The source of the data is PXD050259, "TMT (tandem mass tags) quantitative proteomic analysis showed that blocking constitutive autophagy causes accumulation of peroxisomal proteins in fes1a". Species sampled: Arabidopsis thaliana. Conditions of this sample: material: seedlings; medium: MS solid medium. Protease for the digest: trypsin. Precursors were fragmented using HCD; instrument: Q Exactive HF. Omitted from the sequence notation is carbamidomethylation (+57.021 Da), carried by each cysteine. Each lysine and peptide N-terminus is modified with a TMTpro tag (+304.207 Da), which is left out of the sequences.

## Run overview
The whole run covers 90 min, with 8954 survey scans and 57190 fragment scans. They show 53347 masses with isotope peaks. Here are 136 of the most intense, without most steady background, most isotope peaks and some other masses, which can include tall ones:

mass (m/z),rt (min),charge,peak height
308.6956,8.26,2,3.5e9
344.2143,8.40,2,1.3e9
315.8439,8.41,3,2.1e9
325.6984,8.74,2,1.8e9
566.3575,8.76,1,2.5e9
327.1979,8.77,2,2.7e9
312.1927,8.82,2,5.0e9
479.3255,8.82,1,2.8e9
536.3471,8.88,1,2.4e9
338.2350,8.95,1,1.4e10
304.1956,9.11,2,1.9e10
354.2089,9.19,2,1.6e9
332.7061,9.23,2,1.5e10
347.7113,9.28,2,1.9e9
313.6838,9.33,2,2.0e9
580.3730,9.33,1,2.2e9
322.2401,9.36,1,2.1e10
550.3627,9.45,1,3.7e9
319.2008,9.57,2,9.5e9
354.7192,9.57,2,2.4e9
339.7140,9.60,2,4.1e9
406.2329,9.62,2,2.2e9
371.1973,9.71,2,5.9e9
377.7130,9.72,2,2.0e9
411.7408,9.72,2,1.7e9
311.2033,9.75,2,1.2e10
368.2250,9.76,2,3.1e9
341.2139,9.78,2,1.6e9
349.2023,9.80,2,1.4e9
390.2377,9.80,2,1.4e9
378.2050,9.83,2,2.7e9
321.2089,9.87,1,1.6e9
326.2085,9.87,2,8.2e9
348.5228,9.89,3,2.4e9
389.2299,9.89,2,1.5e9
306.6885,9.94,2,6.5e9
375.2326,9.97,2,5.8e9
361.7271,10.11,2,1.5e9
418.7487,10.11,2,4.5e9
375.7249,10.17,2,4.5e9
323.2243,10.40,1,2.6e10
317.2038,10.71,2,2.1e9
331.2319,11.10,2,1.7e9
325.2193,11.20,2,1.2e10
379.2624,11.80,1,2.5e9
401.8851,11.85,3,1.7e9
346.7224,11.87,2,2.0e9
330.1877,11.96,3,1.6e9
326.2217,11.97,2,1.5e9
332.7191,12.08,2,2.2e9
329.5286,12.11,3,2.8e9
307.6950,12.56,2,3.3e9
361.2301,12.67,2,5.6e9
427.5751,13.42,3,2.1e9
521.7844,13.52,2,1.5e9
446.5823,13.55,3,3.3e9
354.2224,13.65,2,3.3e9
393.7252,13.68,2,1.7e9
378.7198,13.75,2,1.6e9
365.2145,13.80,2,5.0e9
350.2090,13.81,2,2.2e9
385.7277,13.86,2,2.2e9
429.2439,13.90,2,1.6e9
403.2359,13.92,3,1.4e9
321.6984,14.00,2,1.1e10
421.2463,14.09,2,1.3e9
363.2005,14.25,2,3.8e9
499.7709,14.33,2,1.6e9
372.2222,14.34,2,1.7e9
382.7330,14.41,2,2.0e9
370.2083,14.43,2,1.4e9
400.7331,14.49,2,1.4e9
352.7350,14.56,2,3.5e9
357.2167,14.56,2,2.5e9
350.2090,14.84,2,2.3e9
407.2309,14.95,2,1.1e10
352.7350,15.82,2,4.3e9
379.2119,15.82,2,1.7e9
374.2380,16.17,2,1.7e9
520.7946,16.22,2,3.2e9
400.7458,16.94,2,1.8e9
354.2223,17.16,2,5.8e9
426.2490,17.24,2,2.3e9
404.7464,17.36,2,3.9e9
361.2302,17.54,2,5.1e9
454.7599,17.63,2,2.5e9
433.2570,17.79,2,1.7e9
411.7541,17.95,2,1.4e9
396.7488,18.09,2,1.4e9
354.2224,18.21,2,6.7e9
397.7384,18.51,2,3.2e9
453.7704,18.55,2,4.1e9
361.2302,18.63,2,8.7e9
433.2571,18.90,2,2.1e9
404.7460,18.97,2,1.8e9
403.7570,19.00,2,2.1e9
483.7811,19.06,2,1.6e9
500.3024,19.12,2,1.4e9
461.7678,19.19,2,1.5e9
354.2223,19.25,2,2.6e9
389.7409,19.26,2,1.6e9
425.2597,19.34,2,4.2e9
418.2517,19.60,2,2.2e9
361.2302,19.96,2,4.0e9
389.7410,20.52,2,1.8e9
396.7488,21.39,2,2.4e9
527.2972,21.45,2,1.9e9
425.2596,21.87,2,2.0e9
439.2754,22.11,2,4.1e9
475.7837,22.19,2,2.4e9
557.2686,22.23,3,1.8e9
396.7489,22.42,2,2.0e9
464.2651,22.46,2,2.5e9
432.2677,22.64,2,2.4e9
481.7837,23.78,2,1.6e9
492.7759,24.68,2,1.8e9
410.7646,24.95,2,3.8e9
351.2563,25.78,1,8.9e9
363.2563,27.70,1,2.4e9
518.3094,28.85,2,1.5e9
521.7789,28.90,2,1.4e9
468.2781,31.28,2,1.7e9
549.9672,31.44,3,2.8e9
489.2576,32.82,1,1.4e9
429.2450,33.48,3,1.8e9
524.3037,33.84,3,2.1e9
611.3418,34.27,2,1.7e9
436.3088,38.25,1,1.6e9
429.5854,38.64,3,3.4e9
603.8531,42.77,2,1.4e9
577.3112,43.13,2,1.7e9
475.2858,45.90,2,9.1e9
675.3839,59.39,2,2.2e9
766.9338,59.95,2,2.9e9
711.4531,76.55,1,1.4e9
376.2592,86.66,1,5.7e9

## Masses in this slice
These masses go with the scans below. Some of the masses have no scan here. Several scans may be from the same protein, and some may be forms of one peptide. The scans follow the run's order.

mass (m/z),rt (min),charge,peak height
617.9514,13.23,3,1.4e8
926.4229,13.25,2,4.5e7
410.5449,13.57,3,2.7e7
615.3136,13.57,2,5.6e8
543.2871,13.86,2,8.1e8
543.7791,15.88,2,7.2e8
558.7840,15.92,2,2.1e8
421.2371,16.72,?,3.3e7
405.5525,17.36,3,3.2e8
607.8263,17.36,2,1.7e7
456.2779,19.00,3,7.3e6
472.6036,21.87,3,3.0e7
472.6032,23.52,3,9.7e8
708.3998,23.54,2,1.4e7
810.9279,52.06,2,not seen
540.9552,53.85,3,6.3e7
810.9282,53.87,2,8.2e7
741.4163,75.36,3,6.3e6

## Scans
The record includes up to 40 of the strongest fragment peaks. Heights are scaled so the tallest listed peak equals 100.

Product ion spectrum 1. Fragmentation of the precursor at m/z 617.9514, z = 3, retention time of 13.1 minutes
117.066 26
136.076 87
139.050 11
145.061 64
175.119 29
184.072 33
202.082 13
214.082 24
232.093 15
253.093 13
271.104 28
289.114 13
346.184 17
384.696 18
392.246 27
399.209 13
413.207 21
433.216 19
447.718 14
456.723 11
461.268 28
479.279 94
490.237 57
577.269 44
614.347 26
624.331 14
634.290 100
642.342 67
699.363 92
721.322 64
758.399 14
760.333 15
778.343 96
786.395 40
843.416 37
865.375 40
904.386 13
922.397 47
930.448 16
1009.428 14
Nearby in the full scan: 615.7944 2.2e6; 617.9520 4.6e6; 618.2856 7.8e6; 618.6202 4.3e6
Rank 1: SSYGSGSGSGSGSGSGNR - very strong, 99%
Protein: 29 kDa ribonucleoprotein, chloroplastic (CP29A, Q43349)
Fragment matches:
m/z 117.066: internal GS-CO
m/z 136.076: immonium Y
m/z 145.061: internal GS
m/z 175.119: y1
m/z 184.072: internal GSG-H2O
m/z 202.082: internal GSG
m/z 214.082: internal SGS-H2O
m/z 232.093: internal SGS
m/z 289.114: internal GSGS
m/z 346.184: y3
m/z 392.246: b1
m/z 433.216: y4
m/z 461.268: b2-H2O
m/z 479.279: b2
m/z 490.237: y5
m/z 577.269: y6
m/z 614.347: a3
m/z 624.331: b3-H2O
m/z 634.290: y7
m/z 642.342: b3
m/z 699.363: b4
m/z 721.322: y8
m/z 758.399: a5
m/z 760.333: y9-H2O
m/z 778.343: y9
m/z 786.395: b5
m/z 843.416: b6
m/z 865.375: y10
m/z 904.386: y11-H2O
m/z 922.397: y11
m/z 930.448: b7
m/z 1009.428: y12

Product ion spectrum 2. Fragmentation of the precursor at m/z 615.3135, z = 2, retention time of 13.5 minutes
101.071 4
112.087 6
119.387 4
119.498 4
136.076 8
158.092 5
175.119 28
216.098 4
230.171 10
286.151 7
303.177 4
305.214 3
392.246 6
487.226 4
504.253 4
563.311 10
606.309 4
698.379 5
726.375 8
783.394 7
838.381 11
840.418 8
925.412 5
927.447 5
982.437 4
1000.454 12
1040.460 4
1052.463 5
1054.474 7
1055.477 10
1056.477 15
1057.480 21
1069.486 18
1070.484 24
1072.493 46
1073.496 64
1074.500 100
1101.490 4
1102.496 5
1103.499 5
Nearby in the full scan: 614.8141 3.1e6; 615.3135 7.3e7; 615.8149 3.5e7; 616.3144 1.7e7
Rank 1: SGGGYGGSQR - very strong, 99%
Protein: 29 kDa ribonucleoprotein, chloroplastic (CP29A, Q43349)
Fragment matches:
m/z 101.071: immonium Q
m/z 112.087: immonium R-NH3
m/z 136.076: immonium Y
m/z 158.092: y1-NH3
m/z 175.119: y1
m/z 286.151: y2-NH3
m/z 303.177: y2
m/z 305.214: cleaved tag
m/z 392.246: b1
m/z 487.226: y5-NH3
m/z 504.253: y5
m/z 563.311: b4
m/z 606.309: prec-H2O++
m/z 698.379: a5
m/z 726.375: b5
m/z 783.394: b6
m/z 838.381: y9
m/z 840.418: b7
m/z 927.447: b8

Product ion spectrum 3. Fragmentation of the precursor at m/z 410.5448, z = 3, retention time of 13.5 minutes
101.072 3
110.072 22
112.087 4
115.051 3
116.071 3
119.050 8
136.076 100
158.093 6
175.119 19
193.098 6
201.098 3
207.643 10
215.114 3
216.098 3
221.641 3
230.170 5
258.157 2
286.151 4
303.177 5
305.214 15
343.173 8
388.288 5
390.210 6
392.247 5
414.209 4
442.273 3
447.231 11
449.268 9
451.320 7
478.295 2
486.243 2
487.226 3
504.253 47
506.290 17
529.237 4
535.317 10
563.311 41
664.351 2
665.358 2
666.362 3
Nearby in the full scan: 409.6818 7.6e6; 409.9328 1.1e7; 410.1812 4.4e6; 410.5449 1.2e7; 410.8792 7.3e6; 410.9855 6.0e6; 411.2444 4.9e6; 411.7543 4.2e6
The same neutral mass as scan 2, at another charge and at about the same time. Recurring here: scan 2's b1, b4, y1, y2 and y5.
Rank 1: SGGGYGGSQR - very strong, 99%
Protein: 29 kDa ribonucleoprotein, chloroplastic (CP29A, Q43349)
Fragment matches:
m/z 101.072: immonium Q
m/z 112.087: immonium R-NH3
m/z 115.051: internal GG
m/z 136.076: immonium Y
m/z 158.093: y1-NH3
m/z 175.119: y1
m/z 215.114: y4-H2O++
m/z 216.098: internal SQ
m/z 286.151: y2-NH3
m/z 303.177: y2
m/z 305.214: cleaved tag
m/z 390.210: y3
m/z 392.247: b1
m/z 447.231: y4
m/z 449.268: b2
m/z 478.295: a3
m/z 486.243: y5-H2O
m/z 487.226: y5-NH3
m/z 504.253: y5
m/z 506.290: b3
m/z 535.317: a4
m/z 563.311: b4

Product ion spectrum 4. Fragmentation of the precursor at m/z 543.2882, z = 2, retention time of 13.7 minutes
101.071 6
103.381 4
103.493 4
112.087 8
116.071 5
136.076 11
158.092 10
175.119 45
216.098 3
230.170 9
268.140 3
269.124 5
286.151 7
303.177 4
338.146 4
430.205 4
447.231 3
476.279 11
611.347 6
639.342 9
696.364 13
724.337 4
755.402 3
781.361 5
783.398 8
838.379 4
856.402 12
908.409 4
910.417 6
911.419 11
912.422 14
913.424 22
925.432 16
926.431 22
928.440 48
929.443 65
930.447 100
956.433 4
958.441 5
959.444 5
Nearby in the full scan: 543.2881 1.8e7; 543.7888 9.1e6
Rank 1: GGGYGSQR - very strong, 99%
Protein: 29 kDa ribonucleoprotein, chloroplastic (CP29A, Q43349)
Fragment matches:
m/z 101.071: immonium Q
m/z 112.087: immonium R-NH3
m/z 136.076: immonium Y
m/z 158.092: y1-NH3
m/z 175.119: y1
m/z 286.151: y2-NH3
m/z 303.177: y2
m/z 430.205: y4-NH3
m/z 447.231: y4
m/z 476.279: b3
m/z 611.347: a4
m/z 639.342: b4
m/z 696.364: b5
m/z 724.337: y7
m/z 755.402: a6
m/z 783.398: b6

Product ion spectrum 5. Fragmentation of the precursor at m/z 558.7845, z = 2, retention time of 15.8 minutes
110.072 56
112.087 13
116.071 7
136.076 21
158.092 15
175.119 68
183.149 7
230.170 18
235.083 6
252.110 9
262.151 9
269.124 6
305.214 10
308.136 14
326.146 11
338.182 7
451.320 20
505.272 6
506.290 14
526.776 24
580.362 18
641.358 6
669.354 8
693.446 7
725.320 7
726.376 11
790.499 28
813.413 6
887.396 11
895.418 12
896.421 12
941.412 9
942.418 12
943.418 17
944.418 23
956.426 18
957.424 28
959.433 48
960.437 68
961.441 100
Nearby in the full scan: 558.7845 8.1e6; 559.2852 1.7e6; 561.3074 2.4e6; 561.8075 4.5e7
Rank 1: SGGYGSER - very strong, 99%
Protein: 29 kDa ribonucleoprotein, chloroplastic (CP29A, Q43349)
Fragment matches:
m/z 112.087: immonium R-NH3
m/z 136.076: immonium Y
m/z 158.092: y1-NH3
m/z 175.119: y1
m/z 305.214: cleaved tag
m/z 506.290: b3
m/z 641.358: a4
m/z 669.354: b4
m/z 725.320: y7
m/z 726.376: b5
m/z 813.413: b6

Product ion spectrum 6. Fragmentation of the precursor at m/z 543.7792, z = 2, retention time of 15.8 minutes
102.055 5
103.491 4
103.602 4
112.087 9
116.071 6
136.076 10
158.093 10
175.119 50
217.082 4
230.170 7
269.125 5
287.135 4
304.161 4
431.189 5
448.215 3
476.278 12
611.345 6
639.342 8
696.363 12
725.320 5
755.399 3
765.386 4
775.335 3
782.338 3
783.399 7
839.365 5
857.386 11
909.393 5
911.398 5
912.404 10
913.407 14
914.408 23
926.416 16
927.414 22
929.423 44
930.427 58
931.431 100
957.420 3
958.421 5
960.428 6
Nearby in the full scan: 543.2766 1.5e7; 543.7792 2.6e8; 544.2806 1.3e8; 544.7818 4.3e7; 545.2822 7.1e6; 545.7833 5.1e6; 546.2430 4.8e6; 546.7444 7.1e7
Rank 1: GGGYGSER - very strong, 99%
Protein: 29 kDa ribonucleoprotein, chloroplastic (CP29A, Q43349)
Fragment matches:
m/z 102.055: immonium E
m/z 112.087: immonium R-NH3
m/z 136.076: immonium Y
m/z 158.093: y1-NH3
m/z 175.119: y1
m/z 287.135: y2-NH3
m/z 304.161: y2
m/z 431.189: y4-NH3
m/z 448.215: y4
m/z 476.278: b3
m/z 611.345: a4
m/z 639.342: b4
m/z 696.363: b5
m/z 725.320: y7
m/z 755.399: a6
m/z 765.386: b6-H2O
m/z 783.399: b6

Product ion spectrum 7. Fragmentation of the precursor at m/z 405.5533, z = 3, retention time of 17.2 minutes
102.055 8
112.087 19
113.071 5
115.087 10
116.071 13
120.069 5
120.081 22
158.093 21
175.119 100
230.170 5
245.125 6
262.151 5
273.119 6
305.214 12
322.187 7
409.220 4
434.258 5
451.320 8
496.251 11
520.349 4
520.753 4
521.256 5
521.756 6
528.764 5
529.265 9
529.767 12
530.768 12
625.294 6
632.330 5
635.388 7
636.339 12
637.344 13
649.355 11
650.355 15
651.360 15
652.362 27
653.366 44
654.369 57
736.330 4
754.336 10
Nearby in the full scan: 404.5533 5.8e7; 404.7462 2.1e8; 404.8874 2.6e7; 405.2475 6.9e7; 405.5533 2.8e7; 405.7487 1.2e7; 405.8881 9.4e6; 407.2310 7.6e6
Rank 1: REESFSR - very strong, 99%
Protein: 29 kDa ribonucleoprotein, chloroplastic (CP29A, Q43349)
Fragment matches:
m/z 102.055: immonium E
m/z 112.087: immonium R-NH3
m/z 120.081: immonium F
m/z 158.093: y1-NH3
m/z 175.119: y1
m/z 245.125: y2-NH3
m/z 262.151: y2
m/z 305.214: cleaved tag
m/z 409.220: y3
m/z 496.251: y4
m/z 625.294: y5
m/z 736.330: y6-H2O
m/z 754.336: y6

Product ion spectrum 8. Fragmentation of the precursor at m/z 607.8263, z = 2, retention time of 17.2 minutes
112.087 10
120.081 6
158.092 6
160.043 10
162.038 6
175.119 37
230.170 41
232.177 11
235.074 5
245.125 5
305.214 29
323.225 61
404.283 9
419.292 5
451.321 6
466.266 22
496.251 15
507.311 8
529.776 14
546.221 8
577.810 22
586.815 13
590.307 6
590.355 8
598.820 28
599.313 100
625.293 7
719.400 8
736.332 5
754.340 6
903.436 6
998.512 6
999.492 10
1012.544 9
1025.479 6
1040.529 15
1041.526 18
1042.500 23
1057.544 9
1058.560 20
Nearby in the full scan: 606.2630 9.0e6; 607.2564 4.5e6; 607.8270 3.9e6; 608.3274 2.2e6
The same neutral mass as scan 7, in a different charge state and at about the same time. Shared peaks include scan 7's y1, y4, y5 and y6.
Rank 1: REESFSR - strong, 90%
Protein: 29 kDa ribonucleoprotein, chloroplastic (CP29A, Q43349)
Fragment matches:
m/z 112.087: immonium R-NH3
m/z 120.081: immonium F
m/z 158.092: y1-NH3
m/z 175.119: y1
m/z 245.125: y2-NH3
m/z 305.214: cleaved tag
m/z 496.251: y4
m/z 590.355: b2
m/z 598.820: prec-H2O++
m/z 599.313: prec-NH3++
m/z 625.293: y5
m/z 719.400: b3
m/z 736.332: y6-H2O
m/z 754.340: y6
m/z 1012.544: a6
m/z 1040.529: b6
m/z 1041.526: b6 M+1

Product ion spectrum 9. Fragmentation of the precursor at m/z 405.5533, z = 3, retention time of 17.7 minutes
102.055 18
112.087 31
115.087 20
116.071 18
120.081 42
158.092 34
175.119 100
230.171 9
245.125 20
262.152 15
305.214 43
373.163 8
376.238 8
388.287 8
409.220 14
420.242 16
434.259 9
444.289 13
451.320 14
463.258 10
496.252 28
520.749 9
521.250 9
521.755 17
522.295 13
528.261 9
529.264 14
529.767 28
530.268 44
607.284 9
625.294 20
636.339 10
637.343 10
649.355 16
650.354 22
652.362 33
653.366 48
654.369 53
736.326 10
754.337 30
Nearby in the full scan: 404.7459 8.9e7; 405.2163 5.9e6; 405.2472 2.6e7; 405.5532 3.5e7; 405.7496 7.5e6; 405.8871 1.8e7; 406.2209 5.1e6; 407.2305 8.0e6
The same precursor as scan 7. The peaks in common include scan 7's y1, y2, y3, y4, y5 and y6.
Rank 1: REESFSR - very strong, 99%
Protein: 29 kDa ribonucleoprotein, chloroplastic (CP29A, Q43349)
Fragment matches:
m/z 102.055: immonium E
m/z 112.087: immonium R-NH3
m/z 120.081: immonium F
m/z 158.092: y1-NH3
m/z 175.119: y1
m/z 245.125: y2-NH3
m/z 262.152: y2
m/z 305.214: cleaved tag
m/z 409.220: y3
m/z 496.252: y4
m/z 607.284: y5-H2O
m/z 625.294: y5
m/z 736.326: y6-H2O
m/z 754.337: y6

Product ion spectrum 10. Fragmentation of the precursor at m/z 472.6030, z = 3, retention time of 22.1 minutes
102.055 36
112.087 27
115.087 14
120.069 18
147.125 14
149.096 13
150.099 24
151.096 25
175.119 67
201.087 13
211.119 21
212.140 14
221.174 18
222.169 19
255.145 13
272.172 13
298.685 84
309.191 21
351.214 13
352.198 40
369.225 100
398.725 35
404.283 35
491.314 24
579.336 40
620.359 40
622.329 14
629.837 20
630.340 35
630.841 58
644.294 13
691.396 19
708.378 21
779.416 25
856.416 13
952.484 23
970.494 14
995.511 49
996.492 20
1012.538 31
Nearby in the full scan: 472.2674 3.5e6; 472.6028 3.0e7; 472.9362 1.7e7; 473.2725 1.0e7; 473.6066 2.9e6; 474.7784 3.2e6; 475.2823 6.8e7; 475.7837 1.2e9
Rank 1: VSEAEARPPR - very strong, 99%
Protein: 29 kDa ribonucleoprotein, chloroplastic (CP29A, Q43349) (or a close relative)
Fragment matches:
m/z 102.055: immonium E
m/z 112.087: immonium R-NH3
m/z 175.119: y1
m/z 201.087: internal EA
m/z 255.145: y2-NH3
m/z 272.172: y2
m/z 298.685: y5++
m/z 351.214: y3-H2O
m/z 352.198: y3-NH3
m/z 369.225: y3
m/z 398.725: y7++
m/z 404.283: b1
m/z 491.314: b2
m/z 579.336: y5-NH3
m/z 620.359: b3
m/z 691.396: b4
m/z 708.378: y6-NH3
m/z 779.416: y7-NH3

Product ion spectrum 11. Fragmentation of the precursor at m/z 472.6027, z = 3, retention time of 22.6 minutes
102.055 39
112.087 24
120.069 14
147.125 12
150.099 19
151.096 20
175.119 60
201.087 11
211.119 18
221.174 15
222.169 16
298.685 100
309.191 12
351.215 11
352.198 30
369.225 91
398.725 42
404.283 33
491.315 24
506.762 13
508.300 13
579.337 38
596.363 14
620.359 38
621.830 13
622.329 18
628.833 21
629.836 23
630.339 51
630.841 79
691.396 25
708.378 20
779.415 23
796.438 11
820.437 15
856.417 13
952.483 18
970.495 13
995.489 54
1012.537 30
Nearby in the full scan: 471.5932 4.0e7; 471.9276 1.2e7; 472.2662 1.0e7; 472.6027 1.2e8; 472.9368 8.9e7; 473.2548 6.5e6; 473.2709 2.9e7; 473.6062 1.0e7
Same precursor as scan 10. Shared peaks include that scan's b1, b2, b3, b4, y1, y3, y5++ and y7++.
Rank 1: VSEAEARPPR - very strong, 99%
Protein: 29 kDa ribonucleoprotein, chloroplastic (CP29A, Q43349) (or a close relative)
Fragment matches:
m/z 102.055: immonium E
m/z 112.087: immonium R-NH3
m/z 175.119: y1
m/z 201.087: internal EA
m/z 298.685: y5++
m/z 351.215: y3-H2O
m/z 352.198: y3-NH3
m/z 369.225: y3
m/z 398.725: y7++
m/z 404.283: b1
m/z 491.315: b2
m/z 506.762: y9++
m/z 508.300: y4-NH3
m/z 579.337: y5-NH3
m/z 596.363: y5
m/z 620.359: b3
m/z 691.396: b4
m/z 708.378: y6-NH3
m/z 779.415: y7-NH3
m/z 796.438: y7
m/z 820.437: b5
m/z 995.489: y9-NH3

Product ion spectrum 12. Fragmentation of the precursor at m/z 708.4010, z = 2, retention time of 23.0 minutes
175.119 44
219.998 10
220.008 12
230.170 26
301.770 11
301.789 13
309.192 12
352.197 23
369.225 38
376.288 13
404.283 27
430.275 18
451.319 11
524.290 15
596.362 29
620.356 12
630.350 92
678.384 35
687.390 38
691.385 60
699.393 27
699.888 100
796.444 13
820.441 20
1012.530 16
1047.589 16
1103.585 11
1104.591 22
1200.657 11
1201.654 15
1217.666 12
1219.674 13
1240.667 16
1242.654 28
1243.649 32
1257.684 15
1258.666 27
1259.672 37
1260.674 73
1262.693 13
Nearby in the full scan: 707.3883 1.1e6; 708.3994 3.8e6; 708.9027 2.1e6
The same neutral mass as scan 10, at another charge. The peaks in common include that scan's b1, b3, b4, y1 and y3.
Rank 1: VSEAEARPPR - very strong, 99%
Protein: 29 kDa ribonucleoprotein, chloroplastic (CP29A, Q43349) (or a close relative)
Fragment matches:
m/z 175.119: y1
m/z 352.197: y3-NH3
m/z 369.225: y3
m/z 376.288: a1
m/z 404.283: b1
m/z 524.290: b7++
m/z 596.362: y5
m/z 620.356: b3
m/z 691.385: b4
m/z 699.393: prec-H2O++
m/z 699.888: prec-NH3++
m/z 796.444: y7
m/z 820.441: b5
m/z 1012.530: y9
m/z 1047.589: b7

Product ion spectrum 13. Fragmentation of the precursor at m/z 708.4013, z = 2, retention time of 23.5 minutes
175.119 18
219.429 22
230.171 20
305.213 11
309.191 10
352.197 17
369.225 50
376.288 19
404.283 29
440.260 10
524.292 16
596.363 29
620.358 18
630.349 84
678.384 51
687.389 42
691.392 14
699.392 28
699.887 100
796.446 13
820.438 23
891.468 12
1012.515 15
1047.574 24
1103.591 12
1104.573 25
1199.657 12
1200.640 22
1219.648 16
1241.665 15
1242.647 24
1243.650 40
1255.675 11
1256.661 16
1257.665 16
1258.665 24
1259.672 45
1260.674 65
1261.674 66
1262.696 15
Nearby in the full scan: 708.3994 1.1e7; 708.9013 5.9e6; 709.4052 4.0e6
Same precursor as scan 12. The peaks in common include scan 12's b5, b7, b7++, y1, y3, y5, y7 and y9.
Rank 1: VSEAEARPPR - very strong, 99%
Protein: 29 kDa ribonucleoprotein, chloroplastic (CP29A, Q43349) (or a close relative)
Fragment matches:
m/z 175.119: y1
m/z 305.213: cleaved tag
m/z 352.197: y3-NH3
m/z 369.225: y3
m/z 376.288: a1
m/z 404.283: b1
m/z 524.292: b7++
m/z 596.363: y5
m/z 620.358: b3
m/z 691.392: b4
m/z 699.392: prec-H2O++
m/z 699.887: prec-NH3++
m/z 796.446: y7
m/z 820.438: b5
m/z 891.468: b6
m/z 1012.515: y9
m/z 1047.574: b7

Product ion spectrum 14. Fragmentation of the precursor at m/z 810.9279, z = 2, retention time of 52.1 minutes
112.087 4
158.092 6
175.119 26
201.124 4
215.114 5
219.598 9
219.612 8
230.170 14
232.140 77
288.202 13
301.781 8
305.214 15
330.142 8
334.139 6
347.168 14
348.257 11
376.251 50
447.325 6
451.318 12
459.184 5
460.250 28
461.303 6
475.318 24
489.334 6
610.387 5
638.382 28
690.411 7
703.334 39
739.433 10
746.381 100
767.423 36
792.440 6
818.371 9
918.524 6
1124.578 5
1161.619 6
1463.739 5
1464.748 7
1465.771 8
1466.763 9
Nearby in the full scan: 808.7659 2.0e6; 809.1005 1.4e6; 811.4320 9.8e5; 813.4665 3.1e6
Rank 1: AINSLN(+0.98)GADLDGR - very strong, 99%
Protein: 29 kDa ribonucleoprotein, chloroplastic (CP29A, Q43349)
Fragment matches:
m/z 112.087: immonium R-NH3
m/z 158.092: y1-NH3
m/z 175.119: y1
m/z 201.124: internal SL
m/z 215.114: y2-NH3
m/z 232.140: y2
m/z 305.214: cleaved tag
m/z 330.142: y3-NH3
m/z 347.168: y3
m/z 348.257: a1
m/z 376.251: b1
m/z 460.250: y4
m/z 489.334: b2
m/z 690.411: b4
m/z 703.334: y7
m/z 818.371: y8
m/z 918.524: b6
m/z 1161.619: b9

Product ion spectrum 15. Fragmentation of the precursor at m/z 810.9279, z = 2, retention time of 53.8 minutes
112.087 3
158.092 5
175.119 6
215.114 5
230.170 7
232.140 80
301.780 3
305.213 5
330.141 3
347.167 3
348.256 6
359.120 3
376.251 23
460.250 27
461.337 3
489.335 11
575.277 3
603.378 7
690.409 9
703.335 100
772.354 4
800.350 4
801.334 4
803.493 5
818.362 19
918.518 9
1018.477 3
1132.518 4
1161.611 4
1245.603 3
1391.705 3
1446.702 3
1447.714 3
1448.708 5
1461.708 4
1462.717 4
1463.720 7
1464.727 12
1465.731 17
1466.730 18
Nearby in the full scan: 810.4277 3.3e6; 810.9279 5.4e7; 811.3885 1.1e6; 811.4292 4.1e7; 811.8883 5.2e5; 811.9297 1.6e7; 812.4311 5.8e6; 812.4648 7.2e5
Same precursor as scan 14, but 2 min later. Recurring here: scan 14's b6, b9, y1, y2, y3, y4, y7 and y8.
Rank 1: AINSLN(+0.98)GADLDGR - very strong, 99%
Protein: 29 kDa ribonucleoprotein, chloroplastic (CP29A, Q43349)
Fragment matches:
m/z 112.087: immonium R-NH3
m/z 158.092: y1-NH3
m/z 175.119: y1
m/z 215.114: y2-NH3
m/z 232.140: y2
m/z 305.213: cleaved tag
m/z 330.141: y3-NH3
m/z 347.167: y3
m/z 348.256: a1
m/z 359.120: internal N(+0.98)GAD
m/z 376.251: b1
m/z 460.250: y4
m/z 461.337: a2
m/z 489.335: b2
m/z 575.277: y5
m/z 603.378: b3
m/z 690.409: b4
m/z 703.335: y7
m/z 800.350: y8-H2O
m/z 801.334: y8-NH3
m/z 803.493: b5
m/z 818.362: y8
m/z 918.518: b6
m/z 1018.477: y10
m/z 1132.518: y11
m/z 1161.611: b9
m/z 1245.603: y12

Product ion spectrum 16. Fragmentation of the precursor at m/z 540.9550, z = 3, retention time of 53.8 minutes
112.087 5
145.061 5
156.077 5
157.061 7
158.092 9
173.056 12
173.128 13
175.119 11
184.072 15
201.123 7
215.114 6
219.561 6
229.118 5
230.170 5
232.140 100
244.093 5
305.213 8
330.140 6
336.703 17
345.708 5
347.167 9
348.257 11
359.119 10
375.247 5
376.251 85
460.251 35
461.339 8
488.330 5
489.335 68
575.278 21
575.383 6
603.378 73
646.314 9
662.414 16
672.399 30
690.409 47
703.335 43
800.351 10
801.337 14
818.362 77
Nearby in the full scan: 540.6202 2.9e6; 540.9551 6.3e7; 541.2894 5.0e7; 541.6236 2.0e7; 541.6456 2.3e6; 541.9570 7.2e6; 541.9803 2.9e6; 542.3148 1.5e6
The same neutral mass as scan 14, at another charge, but 2 min later. The peaks in common include scan 14's b2, b4, y1, y2, y3, y4, y7 and y8.
Rank 1: AINSLN(+0.98)GADLDGR - very strong, 99%
Protein: 29 kDa ribonucleoprotein, chloroplastic (CP29A, Q43349)
Fragment matches:
m/z 112.087: immonium R-NH3
m/z 145.061: internal N(+0.98)G-CO
m/z 158.092: y1-NH3
m/z 173.056: internal N(+0.98)G
m/z 173.128: internal SL-CO
m/z 175.119: y1
m/z 201.123: internal SL
m/z 215.114: y2-NH3
m/z 229.118: internal LN(+0.98)
m/z 232.140: y2
m/z 244.093: internal N(+0.98)GA
m/z 305.213: cleaved tag
m/z 330.140: y3-NH3
m/z 347.167: y3
m/z 348.257: a1
m/z 359.119: internal N(+0.98)GAD
m/z 376.251: b1
m/z 460.251: y4
m/z 461.339: a2
m/z 489.335: b2
m/z 575.278: y5
m/z 575.383: a3
m/z 603.378: b3
m/z 646.314: y6
m/z 662.414: a4
m/z 672.399: b4-H2O
m/z 690.409: b4
m/z 703.335: y7
m/z 800.351: y8-H2O
m/z 801.337: y8-NH3
m/z 818.362: y8

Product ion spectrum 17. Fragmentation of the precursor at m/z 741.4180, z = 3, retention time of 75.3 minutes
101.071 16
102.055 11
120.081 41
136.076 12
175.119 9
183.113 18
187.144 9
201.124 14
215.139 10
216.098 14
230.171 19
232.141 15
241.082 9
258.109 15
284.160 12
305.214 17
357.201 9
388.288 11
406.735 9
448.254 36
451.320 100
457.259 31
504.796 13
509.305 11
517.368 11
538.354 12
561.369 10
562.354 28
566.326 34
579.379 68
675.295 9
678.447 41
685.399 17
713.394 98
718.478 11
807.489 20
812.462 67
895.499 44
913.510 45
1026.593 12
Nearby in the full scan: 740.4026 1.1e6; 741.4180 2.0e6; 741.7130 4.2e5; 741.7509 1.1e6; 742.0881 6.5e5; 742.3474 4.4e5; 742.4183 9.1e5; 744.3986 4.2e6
Rank 1: GFGFVTLSSSQEVQK - very strong, 99%
Protein: 29 kDa ribonucleoprotein, chloroplastic (CP29A, Q43349)
Fragment matches:
m/z 101.071: immonium Q
m/z 102.055: immonium E
m/z 120.081: immonium F
m/z 183.113: internal VT-H2O
m/z 187.144: internal TL-CO
m/z 201.124: internal VT
m/z 215.139: internal TL
m/z 216.098: internal SQ
m/z 258.109: internal QE
m/z 305.214: cleaved tag
m/z 451.320: y1
m/z 509.305: b2
m/z 561.369: y2-H2O
m/z 562.354: y2-NH3
m/z 566.326: b3
m/z 579.379: y2
m/z 678.447: y3
m/z 685.399: a4
m/z 713.394: b4
m/z 807.489: y4
m/z 812.462: b5
m/z 895.499: b6-H2O
m/z 913.510: b6
m/z 1026.593: b7

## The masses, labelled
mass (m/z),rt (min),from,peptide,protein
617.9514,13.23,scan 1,SSYGSGSGSGSGSGSGNR,CP29A
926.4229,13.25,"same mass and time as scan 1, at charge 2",SSYGSGSGSGSGSGSGNR,CP29A
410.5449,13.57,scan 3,SGGGYGGSQR,CP29A
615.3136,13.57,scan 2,SGGGYGGSQR,CP29A
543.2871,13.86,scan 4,GGGYGSQR,CP29A
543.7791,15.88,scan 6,GGGYGSER,CP29A
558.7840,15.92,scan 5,SGGYGSER,CP29A
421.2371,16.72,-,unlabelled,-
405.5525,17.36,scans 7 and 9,REESFSR,CP29A
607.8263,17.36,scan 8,REESFSR,CP29A
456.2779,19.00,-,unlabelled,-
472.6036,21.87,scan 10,VSEAEARPPR,CP29A (or a close relative)
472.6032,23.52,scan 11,VSEAEARPPR,CP29A (or a close relative)
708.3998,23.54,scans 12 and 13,VSEAEARPPR,CP29A (or a close relative)
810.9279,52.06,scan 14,AINSLN(+0.98)GADLDGR,CP29A
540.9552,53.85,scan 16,AINSLN(+0.98)GADLDGR,CP29A
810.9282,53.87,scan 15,AINSLN(+0.98)GADLDGR,CP29A
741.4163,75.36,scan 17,GFGFVTLSSSQEVQK,CP29A

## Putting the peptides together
- Scans 1, 2, 3, 4, 5, 6, 7, 8, 9, 10, 11, 12, 13, 14, 15, 16 and 17: 9 peptides of 29 kDa ribonucleoprotein, chloroplastic (CP29A, Q43349). These scans cover residues 181-187, 191-206, 223-258, 299-326 and 330-339 of its 342 residues. 1 of the peptides could also come from a close relative.